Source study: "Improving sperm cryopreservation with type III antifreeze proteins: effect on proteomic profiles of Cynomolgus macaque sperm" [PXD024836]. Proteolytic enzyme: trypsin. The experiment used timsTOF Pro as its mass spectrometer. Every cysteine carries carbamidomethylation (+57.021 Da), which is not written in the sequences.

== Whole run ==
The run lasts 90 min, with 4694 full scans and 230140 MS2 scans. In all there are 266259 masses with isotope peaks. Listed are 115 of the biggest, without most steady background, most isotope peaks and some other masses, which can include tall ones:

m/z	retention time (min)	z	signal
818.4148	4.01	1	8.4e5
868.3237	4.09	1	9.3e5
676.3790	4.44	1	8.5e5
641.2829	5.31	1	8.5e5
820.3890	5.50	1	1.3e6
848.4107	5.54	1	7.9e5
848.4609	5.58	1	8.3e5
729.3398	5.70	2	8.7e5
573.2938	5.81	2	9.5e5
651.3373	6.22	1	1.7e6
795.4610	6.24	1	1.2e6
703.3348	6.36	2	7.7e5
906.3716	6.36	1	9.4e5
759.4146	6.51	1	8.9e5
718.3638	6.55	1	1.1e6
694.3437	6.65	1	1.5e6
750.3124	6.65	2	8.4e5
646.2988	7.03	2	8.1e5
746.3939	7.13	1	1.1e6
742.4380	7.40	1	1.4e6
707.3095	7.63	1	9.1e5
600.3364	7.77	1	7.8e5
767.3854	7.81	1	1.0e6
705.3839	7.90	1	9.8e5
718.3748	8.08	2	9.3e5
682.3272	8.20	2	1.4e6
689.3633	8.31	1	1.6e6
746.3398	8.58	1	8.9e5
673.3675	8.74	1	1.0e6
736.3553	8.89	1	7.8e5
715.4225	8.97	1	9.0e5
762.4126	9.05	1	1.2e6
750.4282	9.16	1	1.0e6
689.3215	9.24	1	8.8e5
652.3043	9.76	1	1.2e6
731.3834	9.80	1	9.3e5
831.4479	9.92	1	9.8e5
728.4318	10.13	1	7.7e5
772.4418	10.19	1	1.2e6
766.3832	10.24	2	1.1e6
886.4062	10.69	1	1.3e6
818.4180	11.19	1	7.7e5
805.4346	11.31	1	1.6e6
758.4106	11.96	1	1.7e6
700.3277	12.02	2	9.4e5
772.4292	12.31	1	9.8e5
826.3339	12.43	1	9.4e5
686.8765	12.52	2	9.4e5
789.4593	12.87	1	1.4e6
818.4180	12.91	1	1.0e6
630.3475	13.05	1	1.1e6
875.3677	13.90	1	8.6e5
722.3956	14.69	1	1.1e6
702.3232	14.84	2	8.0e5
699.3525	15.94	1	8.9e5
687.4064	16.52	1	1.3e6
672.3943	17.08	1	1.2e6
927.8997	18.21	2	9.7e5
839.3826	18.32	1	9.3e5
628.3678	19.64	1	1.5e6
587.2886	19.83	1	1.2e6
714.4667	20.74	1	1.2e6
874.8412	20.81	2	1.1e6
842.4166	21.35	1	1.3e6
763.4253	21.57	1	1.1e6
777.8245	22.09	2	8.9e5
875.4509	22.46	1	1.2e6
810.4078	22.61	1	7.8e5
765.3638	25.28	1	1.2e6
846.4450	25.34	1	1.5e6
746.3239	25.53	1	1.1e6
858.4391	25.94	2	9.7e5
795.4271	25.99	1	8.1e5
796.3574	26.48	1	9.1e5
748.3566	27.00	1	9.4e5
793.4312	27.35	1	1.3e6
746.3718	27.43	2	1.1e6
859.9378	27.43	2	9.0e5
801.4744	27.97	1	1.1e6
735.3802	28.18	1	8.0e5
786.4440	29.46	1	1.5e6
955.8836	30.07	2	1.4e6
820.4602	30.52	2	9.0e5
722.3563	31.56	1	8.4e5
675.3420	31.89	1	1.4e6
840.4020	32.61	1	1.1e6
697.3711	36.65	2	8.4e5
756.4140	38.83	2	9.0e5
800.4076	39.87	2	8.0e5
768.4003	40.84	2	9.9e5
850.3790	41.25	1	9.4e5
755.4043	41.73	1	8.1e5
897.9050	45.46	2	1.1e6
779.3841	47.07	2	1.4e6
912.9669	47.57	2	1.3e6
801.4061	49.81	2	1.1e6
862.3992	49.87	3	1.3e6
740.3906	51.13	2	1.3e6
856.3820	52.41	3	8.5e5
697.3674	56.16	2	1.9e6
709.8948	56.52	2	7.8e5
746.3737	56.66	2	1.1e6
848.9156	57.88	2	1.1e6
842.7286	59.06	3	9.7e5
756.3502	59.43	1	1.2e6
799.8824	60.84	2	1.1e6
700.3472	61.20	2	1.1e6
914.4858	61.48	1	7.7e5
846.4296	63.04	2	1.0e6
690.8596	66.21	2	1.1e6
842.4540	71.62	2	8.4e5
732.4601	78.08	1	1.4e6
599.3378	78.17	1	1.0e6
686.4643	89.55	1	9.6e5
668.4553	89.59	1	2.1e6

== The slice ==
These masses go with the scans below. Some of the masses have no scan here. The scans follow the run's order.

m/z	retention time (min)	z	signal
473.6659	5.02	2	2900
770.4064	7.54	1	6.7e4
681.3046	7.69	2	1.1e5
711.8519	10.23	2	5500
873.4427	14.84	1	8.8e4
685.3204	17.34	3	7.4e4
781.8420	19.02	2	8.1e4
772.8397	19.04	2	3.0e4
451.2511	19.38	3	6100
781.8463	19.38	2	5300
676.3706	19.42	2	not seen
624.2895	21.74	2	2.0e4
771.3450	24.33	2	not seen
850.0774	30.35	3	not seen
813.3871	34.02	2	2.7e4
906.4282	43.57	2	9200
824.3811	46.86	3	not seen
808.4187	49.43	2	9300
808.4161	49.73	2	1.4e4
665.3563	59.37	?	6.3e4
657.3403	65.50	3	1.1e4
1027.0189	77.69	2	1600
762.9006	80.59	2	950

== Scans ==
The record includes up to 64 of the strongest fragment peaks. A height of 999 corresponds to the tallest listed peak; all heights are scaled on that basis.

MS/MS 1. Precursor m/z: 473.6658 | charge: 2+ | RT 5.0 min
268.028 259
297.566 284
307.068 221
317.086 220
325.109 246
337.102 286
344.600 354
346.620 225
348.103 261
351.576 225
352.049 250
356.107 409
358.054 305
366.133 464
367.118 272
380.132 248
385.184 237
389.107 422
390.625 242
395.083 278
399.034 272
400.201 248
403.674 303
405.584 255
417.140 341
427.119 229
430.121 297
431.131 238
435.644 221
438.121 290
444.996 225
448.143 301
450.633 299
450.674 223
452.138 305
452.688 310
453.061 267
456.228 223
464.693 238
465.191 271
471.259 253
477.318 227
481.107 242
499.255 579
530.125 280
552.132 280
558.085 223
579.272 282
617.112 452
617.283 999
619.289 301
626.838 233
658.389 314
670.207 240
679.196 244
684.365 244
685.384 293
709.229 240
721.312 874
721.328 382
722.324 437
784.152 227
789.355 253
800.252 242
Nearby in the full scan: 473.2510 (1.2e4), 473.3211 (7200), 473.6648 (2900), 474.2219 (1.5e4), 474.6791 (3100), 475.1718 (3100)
What each peak is: -
Candidates, best first: no confident match

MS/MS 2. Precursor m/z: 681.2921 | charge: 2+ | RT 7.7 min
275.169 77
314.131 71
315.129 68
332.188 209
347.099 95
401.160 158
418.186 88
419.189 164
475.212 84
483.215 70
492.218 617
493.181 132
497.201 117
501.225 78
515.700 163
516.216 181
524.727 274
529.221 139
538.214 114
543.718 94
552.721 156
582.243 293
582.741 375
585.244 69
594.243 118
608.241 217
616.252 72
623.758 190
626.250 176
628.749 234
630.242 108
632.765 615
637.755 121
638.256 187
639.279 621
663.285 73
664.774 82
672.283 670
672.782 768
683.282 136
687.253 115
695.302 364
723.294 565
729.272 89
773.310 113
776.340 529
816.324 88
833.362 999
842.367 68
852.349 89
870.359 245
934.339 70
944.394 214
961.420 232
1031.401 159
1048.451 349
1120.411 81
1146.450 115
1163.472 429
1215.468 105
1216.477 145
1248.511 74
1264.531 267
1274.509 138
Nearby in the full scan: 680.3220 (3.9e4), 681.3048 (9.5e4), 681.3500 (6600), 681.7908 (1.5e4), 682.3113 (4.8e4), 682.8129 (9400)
What each peak is:
275.169,y2
314.131,b3
332.188,y3
401.160,b4
492.218,y4
493.181,int. FCGQ
501.225,a5
515.700,b9++
516.216,y9-NH3++
524.727,y9++
529.221,b5
582.243,y10++
582.741,y10++ M+1
608.241,b11++
623.758,y11-H2O++
632.765,y11++
639.279,y5
672.283,precursor-H2O++
672.782,precursor-NH3++
695.302,a7
723.294,b7
776.340,y6
816.324,y7-NH3
833.362,y7
842.367,a8
852.349,b8-H2O
870.359,b8
944.394,y8-NH3
961.420,y8
1048.451,y9
1146.450,y10-NH3
1163.472,y10
1215.468,b11
1216.477,b11 M+1
1264.531,y11
Candidates, best first: {"PTDSQGHFCGQK": "high, 99%"}

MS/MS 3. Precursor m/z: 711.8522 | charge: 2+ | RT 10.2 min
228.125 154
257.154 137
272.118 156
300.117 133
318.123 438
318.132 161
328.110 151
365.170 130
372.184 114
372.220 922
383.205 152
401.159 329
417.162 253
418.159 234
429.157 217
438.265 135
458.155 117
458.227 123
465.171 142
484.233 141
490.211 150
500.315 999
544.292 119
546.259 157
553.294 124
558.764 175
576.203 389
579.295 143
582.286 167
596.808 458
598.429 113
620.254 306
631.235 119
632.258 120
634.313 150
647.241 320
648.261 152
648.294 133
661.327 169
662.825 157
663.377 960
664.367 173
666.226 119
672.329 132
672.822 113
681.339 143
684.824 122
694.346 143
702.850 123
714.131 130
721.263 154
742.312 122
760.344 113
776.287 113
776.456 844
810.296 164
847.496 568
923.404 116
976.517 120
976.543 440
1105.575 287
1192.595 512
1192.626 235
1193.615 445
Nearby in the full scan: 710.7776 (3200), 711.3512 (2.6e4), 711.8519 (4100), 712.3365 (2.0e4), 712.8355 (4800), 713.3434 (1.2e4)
What each peak is:
300.117,b3-H2O
318.132,b3
372.220,y4
429.157,b4-H2O
500.315,y5
544.292,y10-H2O++
553.294,y10++
576.203,b5
596.808,y11++
647.241,b6
661.327,y12++
663.377,y6
702.850,precursor-H2O++
742.312,b7-H2O
760.344,b7
776.456,y7
847.496,y8
923.404,b8
976.543,y9
1105.575,y10
1192.626,y11
Candidates, best first: {"TESEEALYKPGAK": "high, 99%"}

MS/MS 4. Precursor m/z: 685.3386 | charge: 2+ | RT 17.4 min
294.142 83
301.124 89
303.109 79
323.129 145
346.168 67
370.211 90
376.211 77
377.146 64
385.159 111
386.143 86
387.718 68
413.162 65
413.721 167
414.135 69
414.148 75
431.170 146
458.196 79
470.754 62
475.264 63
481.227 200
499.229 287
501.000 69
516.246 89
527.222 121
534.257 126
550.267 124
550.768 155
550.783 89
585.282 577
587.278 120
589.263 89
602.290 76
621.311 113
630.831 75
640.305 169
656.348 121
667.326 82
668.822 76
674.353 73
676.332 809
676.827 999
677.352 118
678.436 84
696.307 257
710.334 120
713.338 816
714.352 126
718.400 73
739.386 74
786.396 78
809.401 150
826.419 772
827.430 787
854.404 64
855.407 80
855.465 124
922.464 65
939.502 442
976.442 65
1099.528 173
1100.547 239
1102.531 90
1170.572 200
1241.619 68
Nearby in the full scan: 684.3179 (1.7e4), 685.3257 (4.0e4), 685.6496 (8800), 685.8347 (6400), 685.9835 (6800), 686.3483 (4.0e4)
What each peak is:
303.109,int. AAC
413.162,b4-H2O
413.721,y6++
414.148,b4-NH3
431.170,b4
481.227,y3-NH3
527.222,b5-NH3
550.267,y8++
550.768,y8++ M+1
585.282,y4
621.311,y10++
640.305,b6-NH3
676.332,precursor-H2O++
676.827,precursor-NH3++
696.307,y5-NH3
713.338,y5
809.401,y6-NH3
826.419,y6
827.430,y6 M+1
854.404,b8-H2O
855.407,b8-NH3
922.464,y7-NH3
939.502,y7
1099.528,y8
1170.572,y9
1241.619,y10
Candidates, best first: {"QAACIIQSHWR": "high, 99%"}

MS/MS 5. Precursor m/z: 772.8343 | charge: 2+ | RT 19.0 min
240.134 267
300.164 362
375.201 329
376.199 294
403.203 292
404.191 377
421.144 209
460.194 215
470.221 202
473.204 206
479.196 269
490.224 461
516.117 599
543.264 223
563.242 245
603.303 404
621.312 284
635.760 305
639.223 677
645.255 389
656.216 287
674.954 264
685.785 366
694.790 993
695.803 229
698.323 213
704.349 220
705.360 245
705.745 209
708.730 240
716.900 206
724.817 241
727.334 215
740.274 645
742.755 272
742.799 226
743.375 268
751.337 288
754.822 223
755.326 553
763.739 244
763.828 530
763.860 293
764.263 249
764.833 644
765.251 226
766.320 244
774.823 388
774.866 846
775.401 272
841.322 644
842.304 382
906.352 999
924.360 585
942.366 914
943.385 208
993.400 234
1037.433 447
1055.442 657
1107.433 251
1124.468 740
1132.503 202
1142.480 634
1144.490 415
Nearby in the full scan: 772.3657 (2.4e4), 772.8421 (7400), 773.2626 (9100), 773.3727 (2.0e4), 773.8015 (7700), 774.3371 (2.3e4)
What each peak is:
240.134,b3-H2O
479.196,y4
490.224,b5-H2O
603.303,b6-H2O
621.312,b6
635.760,y11-NH3++
639.223,y5
685.785,y12-H2O++
694.790,y12++
704.349,b7
740.274,y6
763.828,precursor-H2O++
841.322,y7
906.352,y8-H2O
924.360,y8
1037.433,y9
1107.433,y10-NH3
1124.468,y10
Candidates, best first: {"GVTYSLT(-h2o)TTCCSGR": "medium, 65%", "GVT(-h2o)YSLTTTCCSGR": "very low, 10%", "GVTYS(-h2o)LTTTCCSGR": "very low, 10%"}
The site of the modification is ambiguous.

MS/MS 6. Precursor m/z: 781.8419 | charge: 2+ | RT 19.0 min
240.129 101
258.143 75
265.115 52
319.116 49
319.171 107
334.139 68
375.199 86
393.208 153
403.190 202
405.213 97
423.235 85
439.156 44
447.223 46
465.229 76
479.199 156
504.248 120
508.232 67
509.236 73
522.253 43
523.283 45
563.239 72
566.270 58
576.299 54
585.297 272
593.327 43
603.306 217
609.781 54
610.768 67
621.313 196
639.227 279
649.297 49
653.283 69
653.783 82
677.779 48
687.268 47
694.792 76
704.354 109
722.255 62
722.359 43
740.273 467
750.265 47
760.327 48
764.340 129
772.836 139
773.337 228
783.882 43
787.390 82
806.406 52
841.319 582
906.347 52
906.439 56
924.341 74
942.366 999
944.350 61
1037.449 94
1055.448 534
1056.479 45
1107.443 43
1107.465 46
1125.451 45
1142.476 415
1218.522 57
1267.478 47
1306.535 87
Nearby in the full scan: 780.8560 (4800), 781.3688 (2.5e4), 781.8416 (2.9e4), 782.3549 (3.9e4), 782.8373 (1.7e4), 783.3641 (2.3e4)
What each peak is:
240.129,b3-H2O
258.143,b3
265.115,int. TY
319.171,y3
403.190,b4-H2O
465.229,int. TYSL
479.199,y4
508.232,b5
563.239,y10-NH3++
603.306,b6-H2O
621.313,b6
639.227,y5
653.283,y11++
653.783,y11++ M+1
694.792,y12-H2O++
704.354,b7-H2O
722.255,y6-H2O
722.359,b7
740.273,y6
772.836,precursor-H2O++
773.337,precursor-NH3++
841.319,y7
906.439,b9-H2O
924.341,y8-H2O
942.366,y8
1037.449,y9-H2O
1055.448,y9
1125.451,y10-NH3
1142.476,y10
Candidates, best first: {"GVTYSLTTTCCSGR": "high, 99%"}

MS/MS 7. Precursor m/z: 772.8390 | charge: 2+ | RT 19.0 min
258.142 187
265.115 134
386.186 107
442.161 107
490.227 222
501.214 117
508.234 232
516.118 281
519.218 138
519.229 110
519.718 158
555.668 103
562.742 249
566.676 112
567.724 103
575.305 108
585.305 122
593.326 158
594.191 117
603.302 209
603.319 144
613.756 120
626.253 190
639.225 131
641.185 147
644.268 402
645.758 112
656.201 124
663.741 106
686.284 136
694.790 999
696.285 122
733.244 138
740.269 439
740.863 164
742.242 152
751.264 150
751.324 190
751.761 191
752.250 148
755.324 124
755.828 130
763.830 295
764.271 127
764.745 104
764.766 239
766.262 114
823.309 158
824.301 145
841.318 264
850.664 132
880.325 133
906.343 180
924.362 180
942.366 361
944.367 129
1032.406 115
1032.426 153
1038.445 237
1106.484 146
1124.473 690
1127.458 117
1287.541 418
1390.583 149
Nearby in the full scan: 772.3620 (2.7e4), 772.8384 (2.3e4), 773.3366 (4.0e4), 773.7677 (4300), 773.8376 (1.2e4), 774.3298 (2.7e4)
What each peak is:
258.142,b3
265.115,int. TY
490.227,b5
519.229,y9-H2O++
519.718,y9-NH3++
562.742,y10++
585.305,b6-H2O
603.319,b6
639.225,y5
644.268,y11++
686.284,y12-NH3++
694.790,y12++
740.269,y6
763.830,precursor-H2O++
823.309,y7-H2O
824.301,y7-NH3
841.318,y7
924.362,y8-H2O
942.366,y8
1124.473,y10
1287.541,y11
Candidates, best first: {"GVTYS(-h2o)LTTTCCSGR": "low, 40%", "GVTYSLT(-h2o)TTCCSGR": "very low, 25%", "GVTYSLTT(-h2o)TCCSGR": "very low, 10%", "other": "very low, 25%"}
The site of the modification is ambiguous.

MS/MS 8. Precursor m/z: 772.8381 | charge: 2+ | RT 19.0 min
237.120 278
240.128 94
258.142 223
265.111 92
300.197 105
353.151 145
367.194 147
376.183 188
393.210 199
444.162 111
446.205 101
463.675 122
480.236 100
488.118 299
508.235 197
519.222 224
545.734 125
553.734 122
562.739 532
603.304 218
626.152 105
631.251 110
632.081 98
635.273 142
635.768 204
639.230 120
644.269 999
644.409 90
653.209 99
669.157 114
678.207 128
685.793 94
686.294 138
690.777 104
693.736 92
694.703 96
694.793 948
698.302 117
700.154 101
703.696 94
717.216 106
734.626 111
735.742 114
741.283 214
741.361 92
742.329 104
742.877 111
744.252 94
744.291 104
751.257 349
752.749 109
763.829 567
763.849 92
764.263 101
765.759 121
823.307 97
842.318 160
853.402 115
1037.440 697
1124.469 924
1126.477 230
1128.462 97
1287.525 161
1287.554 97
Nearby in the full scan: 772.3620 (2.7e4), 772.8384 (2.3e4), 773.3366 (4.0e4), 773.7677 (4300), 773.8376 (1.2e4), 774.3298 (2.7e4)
What each peak is:
258.142,b3
508.235,b5
519.222,y9++
553.734,y10-H2O++
562.739,y10++
603.304,b6-H2O
639.230,y5
644.269,y11++
685.793,y12-H2O++
686.294,y12-H2O++ M+1
694.793,y12++
763.829,precursor-H2O++
823.307,y7
1037.440,y9
1124.469,y10
1287.525,y11
Candidates, best first: {"GVTYSLTT(-h2o)TCCSGR": "very low, 15%", "GVTYSLTTT(-h2o)CCSGR": "very low, 15%", "other": "medium, 70%"}
The site of the modification is ambiguous.

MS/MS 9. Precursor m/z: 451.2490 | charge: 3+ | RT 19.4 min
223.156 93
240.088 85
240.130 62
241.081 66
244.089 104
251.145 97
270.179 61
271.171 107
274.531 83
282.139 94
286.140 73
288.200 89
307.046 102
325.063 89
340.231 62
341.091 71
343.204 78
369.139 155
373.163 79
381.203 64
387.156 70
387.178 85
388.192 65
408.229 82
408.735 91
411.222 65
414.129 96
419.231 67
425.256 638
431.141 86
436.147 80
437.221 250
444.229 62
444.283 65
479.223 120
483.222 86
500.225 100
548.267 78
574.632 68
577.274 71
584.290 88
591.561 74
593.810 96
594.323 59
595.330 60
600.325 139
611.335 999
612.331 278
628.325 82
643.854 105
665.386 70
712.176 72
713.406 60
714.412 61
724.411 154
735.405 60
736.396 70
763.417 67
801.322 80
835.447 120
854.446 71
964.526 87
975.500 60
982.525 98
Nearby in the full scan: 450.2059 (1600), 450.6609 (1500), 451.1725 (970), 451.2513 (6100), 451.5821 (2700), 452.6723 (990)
What each peak is:
271.171,y2-NH3
288.200,y2
408.229,y3-NH3
425.256,y3
600.325,a5
611.335,y4
628.325,b5
724.411,y5
835.447,y6-NH3
Candidates, best first: {"LKEEQIWHIR": "fairly high, 90%"}

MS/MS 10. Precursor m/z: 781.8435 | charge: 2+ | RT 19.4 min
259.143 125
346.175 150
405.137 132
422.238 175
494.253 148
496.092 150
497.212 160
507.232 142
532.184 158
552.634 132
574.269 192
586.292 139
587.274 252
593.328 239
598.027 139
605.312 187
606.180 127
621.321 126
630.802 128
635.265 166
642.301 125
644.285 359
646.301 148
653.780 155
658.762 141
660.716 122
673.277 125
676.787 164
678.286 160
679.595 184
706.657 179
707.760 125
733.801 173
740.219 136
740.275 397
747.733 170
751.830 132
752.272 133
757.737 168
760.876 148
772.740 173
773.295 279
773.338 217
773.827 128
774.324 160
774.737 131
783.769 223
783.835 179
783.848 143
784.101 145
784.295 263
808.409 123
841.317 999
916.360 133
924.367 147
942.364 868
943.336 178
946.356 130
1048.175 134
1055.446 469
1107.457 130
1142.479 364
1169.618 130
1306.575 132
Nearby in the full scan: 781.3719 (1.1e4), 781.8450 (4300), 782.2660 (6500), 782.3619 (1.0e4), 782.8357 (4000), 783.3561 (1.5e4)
The same precursor as scan 6 and at about the same time. Recurring here: scan 6's b6, y6, y7, y8, y9 and y10.
What each peak is:
621.321,b6
740.275,y6
841.317,y7
942.364,y8
1055.446,y9
1142.479,y10
Candidates, best first: {"GVTYSLTTTCCSGR": "fairly high, 90%"}

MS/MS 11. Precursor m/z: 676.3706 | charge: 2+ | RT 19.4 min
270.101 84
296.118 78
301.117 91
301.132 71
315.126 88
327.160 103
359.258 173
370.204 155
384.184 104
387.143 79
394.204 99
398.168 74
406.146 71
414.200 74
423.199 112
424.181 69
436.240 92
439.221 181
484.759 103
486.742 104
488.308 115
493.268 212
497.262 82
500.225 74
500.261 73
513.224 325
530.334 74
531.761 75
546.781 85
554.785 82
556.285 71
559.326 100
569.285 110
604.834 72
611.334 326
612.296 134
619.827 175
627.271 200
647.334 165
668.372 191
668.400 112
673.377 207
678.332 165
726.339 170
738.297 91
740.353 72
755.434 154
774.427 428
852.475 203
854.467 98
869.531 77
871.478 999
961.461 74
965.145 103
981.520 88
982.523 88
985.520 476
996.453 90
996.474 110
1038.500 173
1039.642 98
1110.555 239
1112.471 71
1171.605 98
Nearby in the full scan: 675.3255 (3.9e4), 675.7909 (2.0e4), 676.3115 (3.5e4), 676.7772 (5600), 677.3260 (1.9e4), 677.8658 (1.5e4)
What each peak is:
500.261,b4
546.781,y8-H2O++
611.334,y4
619.827,y9++
852.475,y6
981.520,y7
982.523,y7 M+1
1110.555,y8
Candidates, best first: {"LKEEQIWHIR": "fairly high, 90%"}

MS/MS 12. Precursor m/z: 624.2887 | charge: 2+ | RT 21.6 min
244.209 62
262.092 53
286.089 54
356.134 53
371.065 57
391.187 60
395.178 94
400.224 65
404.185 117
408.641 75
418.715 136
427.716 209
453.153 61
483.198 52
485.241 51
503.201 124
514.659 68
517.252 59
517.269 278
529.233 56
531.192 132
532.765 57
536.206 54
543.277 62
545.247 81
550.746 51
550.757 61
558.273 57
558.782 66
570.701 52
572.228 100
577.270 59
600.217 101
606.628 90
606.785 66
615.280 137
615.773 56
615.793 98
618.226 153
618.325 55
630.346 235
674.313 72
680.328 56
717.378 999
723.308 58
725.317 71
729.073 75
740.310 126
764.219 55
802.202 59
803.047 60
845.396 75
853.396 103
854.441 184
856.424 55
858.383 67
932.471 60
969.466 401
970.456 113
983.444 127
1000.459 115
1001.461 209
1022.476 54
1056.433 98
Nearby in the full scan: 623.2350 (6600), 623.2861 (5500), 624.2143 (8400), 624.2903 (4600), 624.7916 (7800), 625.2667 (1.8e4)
What each peak is:
404.185,y3
418.715,y7-H2O++
427.716,y7++
485.241,y8++
503.201,a4
517.269,y4
531.192,b4
550.757,y9++
600.217,b5-H2O
615.280,precursor-H2O++
615.773,precursor-NH3++
618.226,b5
630.346,y5
717.378,y6
854.441,y7
969.466,y8
1056.433,b9-NH3
Candidates, best first: {"FMDHSILNDR": "high, 99%"}

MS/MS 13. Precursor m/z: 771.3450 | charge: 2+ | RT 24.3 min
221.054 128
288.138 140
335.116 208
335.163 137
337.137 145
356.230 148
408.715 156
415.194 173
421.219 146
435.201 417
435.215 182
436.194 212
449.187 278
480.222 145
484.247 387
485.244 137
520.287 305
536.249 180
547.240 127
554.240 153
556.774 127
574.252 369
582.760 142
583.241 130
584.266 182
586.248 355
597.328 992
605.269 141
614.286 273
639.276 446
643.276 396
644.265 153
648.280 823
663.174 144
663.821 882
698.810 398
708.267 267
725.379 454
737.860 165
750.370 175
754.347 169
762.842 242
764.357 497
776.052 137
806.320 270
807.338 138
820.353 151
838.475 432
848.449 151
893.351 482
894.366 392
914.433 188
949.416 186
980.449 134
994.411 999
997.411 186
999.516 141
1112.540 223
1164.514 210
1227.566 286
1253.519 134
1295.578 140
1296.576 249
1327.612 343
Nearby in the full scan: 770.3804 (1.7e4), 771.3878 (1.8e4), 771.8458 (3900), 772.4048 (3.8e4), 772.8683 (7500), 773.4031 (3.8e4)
What each peak is:
288.138,int. VMG
435.201,b4
449.187,y4
554.240,y10++
574.252,y11-NH3++
582.760,y11++
586.248,y5
639.276,y12-H2O++
643.276,y6
648.280,y12++
762.842,precursor-NH3++
806.320,y7
893.351,y8
994.411,y9
1164.514,y11
1295.578,y12
Candidates, best first: {"FVMGITSYGHGCGR": "high, 99%"}

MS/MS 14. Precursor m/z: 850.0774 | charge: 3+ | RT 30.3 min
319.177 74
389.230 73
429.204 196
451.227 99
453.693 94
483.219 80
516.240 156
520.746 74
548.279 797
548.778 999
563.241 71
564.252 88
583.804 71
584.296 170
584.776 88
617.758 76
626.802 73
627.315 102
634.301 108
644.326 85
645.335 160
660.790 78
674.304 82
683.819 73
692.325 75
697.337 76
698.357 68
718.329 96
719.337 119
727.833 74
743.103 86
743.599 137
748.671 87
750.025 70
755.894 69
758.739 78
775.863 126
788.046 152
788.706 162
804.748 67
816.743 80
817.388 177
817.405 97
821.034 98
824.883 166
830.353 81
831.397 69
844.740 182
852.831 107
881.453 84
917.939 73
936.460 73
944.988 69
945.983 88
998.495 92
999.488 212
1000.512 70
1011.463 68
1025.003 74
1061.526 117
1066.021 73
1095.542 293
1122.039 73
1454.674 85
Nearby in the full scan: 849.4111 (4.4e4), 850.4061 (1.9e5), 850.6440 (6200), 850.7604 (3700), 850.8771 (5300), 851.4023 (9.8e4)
What each peak is:
429.204,b4
451.227,y7++
483.219,b5-NH3
516.240,y4
548.279,y9++
548.778,y9++ M+1
583.804,y10++
627.315,y11++
644.326,y5
698.357,y6-NH3
718.329,b14-H2O++
755.894,y14++
775.863,b15++
788.046,y21+++
936.460,y17-NH3++
944.988,y17++
998.495,y8
1025.003,y18++
1095.542,y9
Candidates, best first: {"VSNQACQHLSGLSAPPWAKPEDR": "high, 99%"}

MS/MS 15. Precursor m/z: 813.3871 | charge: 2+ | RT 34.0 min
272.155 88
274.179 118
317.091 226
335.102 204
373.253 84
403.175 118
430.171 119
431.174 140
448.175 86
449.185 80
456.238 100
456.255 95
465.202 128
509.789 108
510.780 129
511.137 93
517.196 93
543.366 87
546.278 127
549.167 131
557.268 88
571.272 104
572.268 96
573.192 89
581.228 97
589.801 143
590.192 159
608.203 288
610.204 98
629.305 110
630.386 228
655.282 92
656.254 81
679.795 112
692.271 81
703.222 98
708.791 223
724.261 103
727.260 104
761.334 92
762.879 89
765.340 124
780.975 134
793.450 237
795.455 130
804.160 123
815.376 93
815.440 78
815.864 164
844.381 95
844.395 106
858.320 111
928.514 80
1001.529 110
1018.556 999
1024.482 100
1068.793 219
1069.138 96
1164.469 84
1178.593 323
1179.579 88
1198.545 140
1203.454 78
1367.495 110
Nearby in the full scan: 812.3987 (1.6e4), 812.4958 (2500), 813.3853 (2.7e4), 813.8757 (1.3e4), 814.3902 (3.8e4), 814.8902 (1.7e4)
What each peak is:
317.091,b3-H2O
335.102,b3
373.253,y3
430.171,b4-H2O
509.789,y9++
543.366,y5
589.801,y10++
630.386,y6
793.450,y7
1001.529,y9-NH3
1018.556,y9
1164.469,b10-H2O
1178.593,y10
Candidates, best first: {"SCSLCPQYSVAVVR": "high, 99%"}

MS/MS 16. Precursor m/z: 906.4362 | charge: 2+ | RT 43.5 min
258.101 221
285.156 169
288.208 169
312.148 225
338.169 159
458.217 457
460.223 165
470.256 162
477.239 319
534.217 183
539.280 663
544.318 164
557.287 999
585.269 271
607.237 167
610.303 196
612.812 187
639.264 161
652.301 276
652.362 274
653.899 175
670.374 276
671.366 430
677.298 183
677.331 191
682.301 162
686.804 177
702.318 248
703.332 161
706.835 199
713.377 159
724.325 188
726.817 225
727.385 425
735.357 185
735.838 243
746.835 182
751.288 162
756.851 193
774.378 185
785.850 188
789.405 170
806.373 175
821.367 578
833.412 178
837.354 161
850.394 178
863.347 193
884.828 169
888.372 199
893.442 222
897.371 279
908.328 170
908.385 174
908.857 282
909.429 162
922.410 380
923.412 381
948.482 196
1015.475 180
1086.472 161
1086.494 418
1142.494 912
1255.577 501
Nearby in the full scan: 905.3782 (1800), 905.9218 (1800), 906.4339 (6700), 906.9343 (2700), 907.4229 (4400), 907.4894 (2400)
What each peak is:
312.148,b3-NH3
458.217,b4
470.256,int. QEVL
477.239,y4
539.280,b5-H2O
557.287,b5
652.362,b6-H2O
727.385,b7
806.373,y14++
821.367,y7
922.410,y8
923.412,y8 M+1
1142.494,y10
1255.577,y11
Candidates, best first: {"TVQEVLGYTQDTSGWK": "high, 99%"}

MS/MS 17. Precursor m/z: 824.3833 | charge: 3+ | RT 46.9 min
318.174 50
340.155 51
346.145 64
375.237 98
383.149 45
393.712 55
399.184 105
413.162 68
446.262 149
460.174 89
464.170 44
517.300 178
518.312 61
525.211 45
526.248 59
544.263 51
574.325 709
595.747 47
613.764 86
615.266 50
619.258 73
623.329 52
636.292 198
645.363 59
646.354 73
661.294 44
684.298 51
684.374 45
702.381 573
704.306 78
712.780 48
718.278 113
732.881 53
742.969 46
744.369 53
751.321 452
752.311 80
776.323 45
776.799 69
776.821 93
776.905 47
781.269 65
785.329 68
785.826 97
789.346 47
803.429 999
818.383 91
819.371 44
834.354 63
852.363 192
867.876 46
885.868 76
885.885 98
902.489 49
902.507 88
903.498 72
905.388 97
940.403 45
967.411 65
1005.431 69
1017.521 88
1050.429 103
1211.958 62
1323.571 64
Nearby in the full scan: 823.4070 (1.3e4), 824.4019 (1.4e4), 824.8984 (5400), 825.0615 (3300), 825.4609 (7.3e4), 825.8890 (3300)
What each peak is:
375.237,y3
393.712,y9-NH3++
446.262,y4
517.300,y5
574.325,y6
619.258,b6-NH3
623.329,y13++
636.292,b6
645.363,y7
684.374,y8-H2O
702.381,y8
751.321,b7
803.429,y9
818.383,precursor-H2O+++
834.354,b8-H2O
852.363,b8
902.507,y10
1017.521,y11
1050.429,b10-H2O
Candidates, best first: {"YGTSNLDTSEGTLDDVTGAGAASLR": "high, 99%"}

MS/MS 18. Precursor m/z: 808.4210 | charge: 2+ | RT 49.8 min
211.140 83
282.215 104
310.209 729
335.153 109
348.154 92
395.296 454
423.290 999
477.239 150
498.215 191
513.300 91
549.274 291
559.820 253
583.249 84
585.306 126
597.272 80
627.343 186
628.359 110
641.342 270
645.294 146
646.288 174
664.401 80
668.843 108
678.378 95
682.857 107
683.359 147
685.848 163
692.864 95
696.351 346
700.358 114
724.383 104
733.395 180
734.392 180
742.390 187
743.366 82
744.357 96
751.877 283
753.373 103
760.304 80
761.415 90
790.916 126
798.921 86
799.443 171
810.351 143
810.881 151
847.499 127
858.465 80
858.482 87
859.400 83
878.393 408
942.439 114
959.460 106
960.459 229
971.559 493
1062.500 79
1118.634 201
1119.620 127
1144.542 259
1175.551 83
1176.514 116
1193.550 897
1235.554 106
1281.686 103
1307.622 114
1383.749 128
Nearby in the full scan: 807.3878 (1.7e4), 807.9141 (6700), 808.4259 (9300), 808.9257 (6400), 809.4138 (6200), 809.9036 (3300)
What each peak is:
211.140,b2
282.215,a3
310.209,b3
335.153,y3
395.296,a4
423.290,b4
498.215,y4
549.274,int. PGSHAV
559.820,b11++
597.272,y11++
641.342,b12++
645.294,y5
664.401,b7
682.857,b13-H2O++
683.359,b13-H2O++ M+1
733.395,b14-H2O++
742.390,b14++
743.366,y14-NH3++
744.357,y6
751.877,y14++
971.559,b10
1118.634,b11
1175.551,y11-H2O
1176.514,y11-NH3
1193.550,y11
1281.686,b12
Candidates, best first: {"LPVIPGSHAVFYTTN": "high, 99%"}

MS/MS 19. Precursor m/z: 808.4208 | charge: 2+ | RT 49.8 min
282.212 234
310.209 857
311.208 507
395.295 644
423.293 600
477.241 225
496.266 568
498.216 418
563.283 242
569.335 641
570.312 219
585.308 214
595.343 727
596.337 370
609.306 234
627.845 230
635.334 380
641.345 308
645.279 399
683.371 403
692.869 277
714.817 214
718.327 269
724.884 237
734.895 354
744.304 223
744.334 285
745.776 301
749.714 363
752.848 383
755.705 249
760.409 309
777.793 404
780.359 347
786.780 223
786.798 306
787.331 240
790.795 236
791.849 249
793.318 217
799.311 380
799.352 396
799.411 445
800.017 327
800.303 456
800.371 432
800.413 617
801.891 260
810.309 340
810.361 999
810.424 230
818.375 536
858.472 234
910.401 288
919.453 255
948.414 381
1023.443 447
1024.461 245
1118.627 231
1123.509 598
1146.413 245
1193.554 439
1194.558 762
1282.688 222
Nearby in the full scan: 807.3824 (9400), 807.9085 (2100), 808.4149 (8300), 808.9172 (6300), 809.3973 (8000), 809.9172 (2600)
The same precursor as scan 18 and at about the same time. Recurring here: that scan's b3, b4, b11, b12++, y4, y5 and y11.
What each peak is:
282.212,a3
310.209,b3
423.293,b4
498.216,y4
641.345,b12++
645.279,y5
799.411,precursor-H2O++
1118.627,b11
1193.554,y11
Candidates, best first: {"LPVIPGSHAVFYTTN": "medium, 70%", "other": "very low, 30%"}

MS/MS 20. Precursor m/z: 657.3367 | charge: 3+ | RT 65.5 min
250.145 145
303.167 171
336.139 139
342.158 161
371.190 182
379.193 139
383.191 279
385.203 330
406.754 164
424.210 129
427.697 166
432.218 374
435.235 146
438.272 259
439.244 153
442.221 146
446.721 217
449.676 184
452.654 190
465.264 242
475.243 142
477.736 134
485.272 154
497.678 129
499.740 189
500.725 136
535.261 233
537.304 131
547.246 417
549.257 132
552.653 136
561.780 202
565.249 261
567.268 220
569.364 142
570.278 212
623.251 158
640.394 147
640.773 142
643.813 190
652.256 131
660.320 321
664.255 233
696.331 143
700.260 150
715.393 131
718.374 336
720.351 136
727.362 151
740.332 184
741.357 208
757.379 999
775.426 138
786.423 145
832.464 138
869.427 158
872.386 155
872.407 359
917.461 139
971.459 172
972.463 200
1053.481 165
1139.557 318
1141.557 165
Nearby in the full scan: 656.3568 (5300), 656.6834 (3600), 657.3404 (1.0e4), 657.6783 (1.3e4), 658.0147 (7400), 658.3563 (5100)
What each peak is:
371.190,int. AELG
379.193,y7++
383.191,int. PAVD
385.203,b4
427.697,y8-H2O++
432.218,y4
477.736,y9-NH3++
537.304,b6-H2O
547.246,y5
561.780,y11-NH3++
570.278,y11++
660.320,y6
757.379,y7
872.407,y8
971.459,y9
972.463,y9 M+1
1139.557,y11
Candidates, best first: {"AIAELGIYPAVDPLDST(-h2o)SR": "very low, 15%", "AIAELGIYPAVDPLDS(-h2o)TSR": "very low, 10%", "AIAELGIYPAVDPLDSTS(-h2o)R": "very low, 10%", "other": "medium, 65%"}
The site of the modification is ambiguous.

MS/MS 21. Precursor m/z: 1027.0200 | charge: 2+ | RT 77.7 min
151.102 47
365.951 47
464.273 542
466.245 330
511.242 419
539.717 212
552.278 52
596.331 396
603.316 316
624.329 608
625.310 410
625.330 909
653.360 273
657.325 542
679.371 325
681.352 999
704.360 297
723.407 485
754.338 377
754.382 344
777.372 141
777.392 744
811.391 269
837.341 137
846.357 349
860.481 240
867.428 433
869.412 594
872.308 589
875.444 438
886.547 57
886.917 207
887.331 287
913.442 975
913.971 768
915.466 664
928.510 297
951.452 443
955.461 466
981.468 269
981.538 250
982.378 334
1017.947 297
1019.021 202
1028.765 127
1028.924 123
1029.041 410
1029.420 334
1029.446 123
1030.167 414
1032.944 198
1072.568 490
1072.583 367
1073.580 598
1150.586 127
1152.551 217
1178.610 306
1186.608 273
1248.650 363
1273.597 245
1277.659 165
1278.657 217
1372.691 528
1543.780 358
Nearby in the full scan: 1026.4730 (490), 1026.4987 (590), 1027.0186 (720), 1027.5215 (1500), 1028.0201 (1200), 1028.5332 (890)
What each peak is:
511.242,b5
596.331,a6
603.316,y4
624.329,b6
653.360,a7
681.352,b7
777.392,y6
867.428,b8
981.468,b9
1072.583,y9
1186.608,y10
1372.691,y11
Candidates, best first: {"INPADLGWNPVVSSWIER": "fairly high, 90%"}

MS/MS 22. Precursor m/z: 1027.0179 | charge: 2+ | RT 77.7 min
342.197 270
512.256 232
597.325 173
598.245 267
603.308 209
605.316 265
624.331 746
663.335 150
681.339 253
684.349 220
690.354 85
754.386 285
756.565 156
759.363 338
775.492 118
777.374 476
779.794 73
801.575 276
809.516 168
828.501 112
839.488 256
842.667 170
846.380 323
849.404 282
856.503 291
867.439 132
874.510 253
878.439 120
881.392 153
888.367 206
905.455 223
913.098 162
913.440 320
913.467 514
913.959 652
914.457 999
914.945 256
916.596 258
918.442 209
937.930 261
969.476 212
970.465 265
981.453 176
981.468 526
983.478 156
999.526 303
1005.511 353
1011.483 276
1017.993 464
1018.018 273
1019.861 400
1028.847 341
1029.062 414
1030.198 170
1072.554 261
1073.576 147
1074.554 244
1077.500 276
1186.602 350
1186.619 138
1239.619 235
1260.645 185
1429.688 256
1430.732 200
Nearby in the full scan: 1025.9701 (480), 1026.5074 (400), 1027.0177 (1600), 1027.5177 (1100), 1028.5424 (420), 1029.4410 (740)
The same precursor as scan 21 and at about the same time. Recurring here: that scan's b6, b8, b9, y6 and y10.
What each peak is:
624.331,b6
663.335,b7-H2O
690.354,y5
777.374,y6
867.439,b8
913.467,y16++
981.468,b9
1018.018,precursor-H2O++
1186.619,y10
Candidates, best first: {"INPADLGWNPVVSSWIER": "medium, 75%", "other": "very low, 25%"}

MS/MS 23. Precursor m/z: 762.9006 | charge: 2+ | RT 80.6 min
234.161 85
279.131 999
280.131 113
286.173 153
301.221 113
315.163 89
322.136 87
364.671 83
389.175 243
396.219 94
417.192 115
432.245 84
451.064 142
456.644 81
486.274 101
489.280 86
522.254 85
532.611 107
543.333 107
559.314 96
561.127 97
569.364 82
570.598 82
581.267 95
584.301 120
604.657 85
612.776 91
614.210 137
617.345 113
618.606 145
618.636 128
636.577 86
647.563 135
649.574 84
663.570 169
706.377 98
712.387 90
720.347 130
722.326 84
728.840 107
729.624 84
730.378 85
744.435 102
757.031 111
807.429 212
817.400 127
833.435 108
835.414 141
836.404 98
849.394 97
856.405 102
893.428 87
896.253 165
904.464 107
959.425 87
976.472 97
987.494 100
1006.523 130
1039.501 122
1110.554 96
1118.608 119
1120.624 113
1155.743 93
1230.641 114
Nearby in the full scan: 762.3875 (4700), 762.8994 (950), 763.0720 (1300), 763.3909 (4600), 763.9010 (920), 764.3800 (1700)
What each peak is:
279.131,y2
286.173,b3
396.219,int. GLQP
817.400,b8-H2O
835.414,b8
1039.501,y9
1118.608,b11
Candidates, best first: {"TALLSDSFLGLQPY": "medium, 75%", "other": "very low, 25%"}

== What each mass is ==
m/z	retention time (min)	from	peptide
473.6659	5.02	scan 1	unknown
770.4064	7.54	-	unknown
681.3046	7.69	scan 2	PTDSQGHFCGQK
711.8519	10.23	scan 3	TESEEALYKPGAK
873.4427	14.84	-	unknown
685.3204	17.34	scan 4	QAACIIQSHWR
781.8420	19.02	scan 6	GVTYSLTTTCCSGR
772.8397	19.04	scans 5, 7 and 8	GVTYSLT(-h2o)TTCCSGR (site uncertain)
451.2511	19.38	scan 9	LKEEQIWHIR
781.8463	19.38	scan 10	GVTYSLTTTCCSGR
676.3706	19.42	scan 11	LKEEQIWHIR
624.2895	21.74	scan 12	FMDHSILNDR
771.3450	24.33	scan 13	FVMGITSYGHGCGR
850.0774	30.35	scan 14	VSNQACQHLSGLSAPPWAKPEDR
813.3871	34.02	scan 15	SCSLCPQYSVAVVR
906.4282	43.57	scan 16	TVQEVLGYTQDTSGWK
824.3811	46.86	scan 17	YGTSNLDTSEGTLDDVTGAGAASLR
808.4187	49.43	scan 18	LPVIPGSHAVFYTTN
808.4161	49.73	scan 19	LPVIPGSHAVFYTTN (uncertain)
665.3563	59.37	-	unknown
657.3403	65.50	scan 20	AIAELGIYPAVDPLDST(-h2o)SR (only a guess)
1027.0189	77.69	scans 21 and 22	INPADLGWNPVVSSWIER
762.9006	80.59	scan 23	TALLSDSFLGLQPY (uncertain)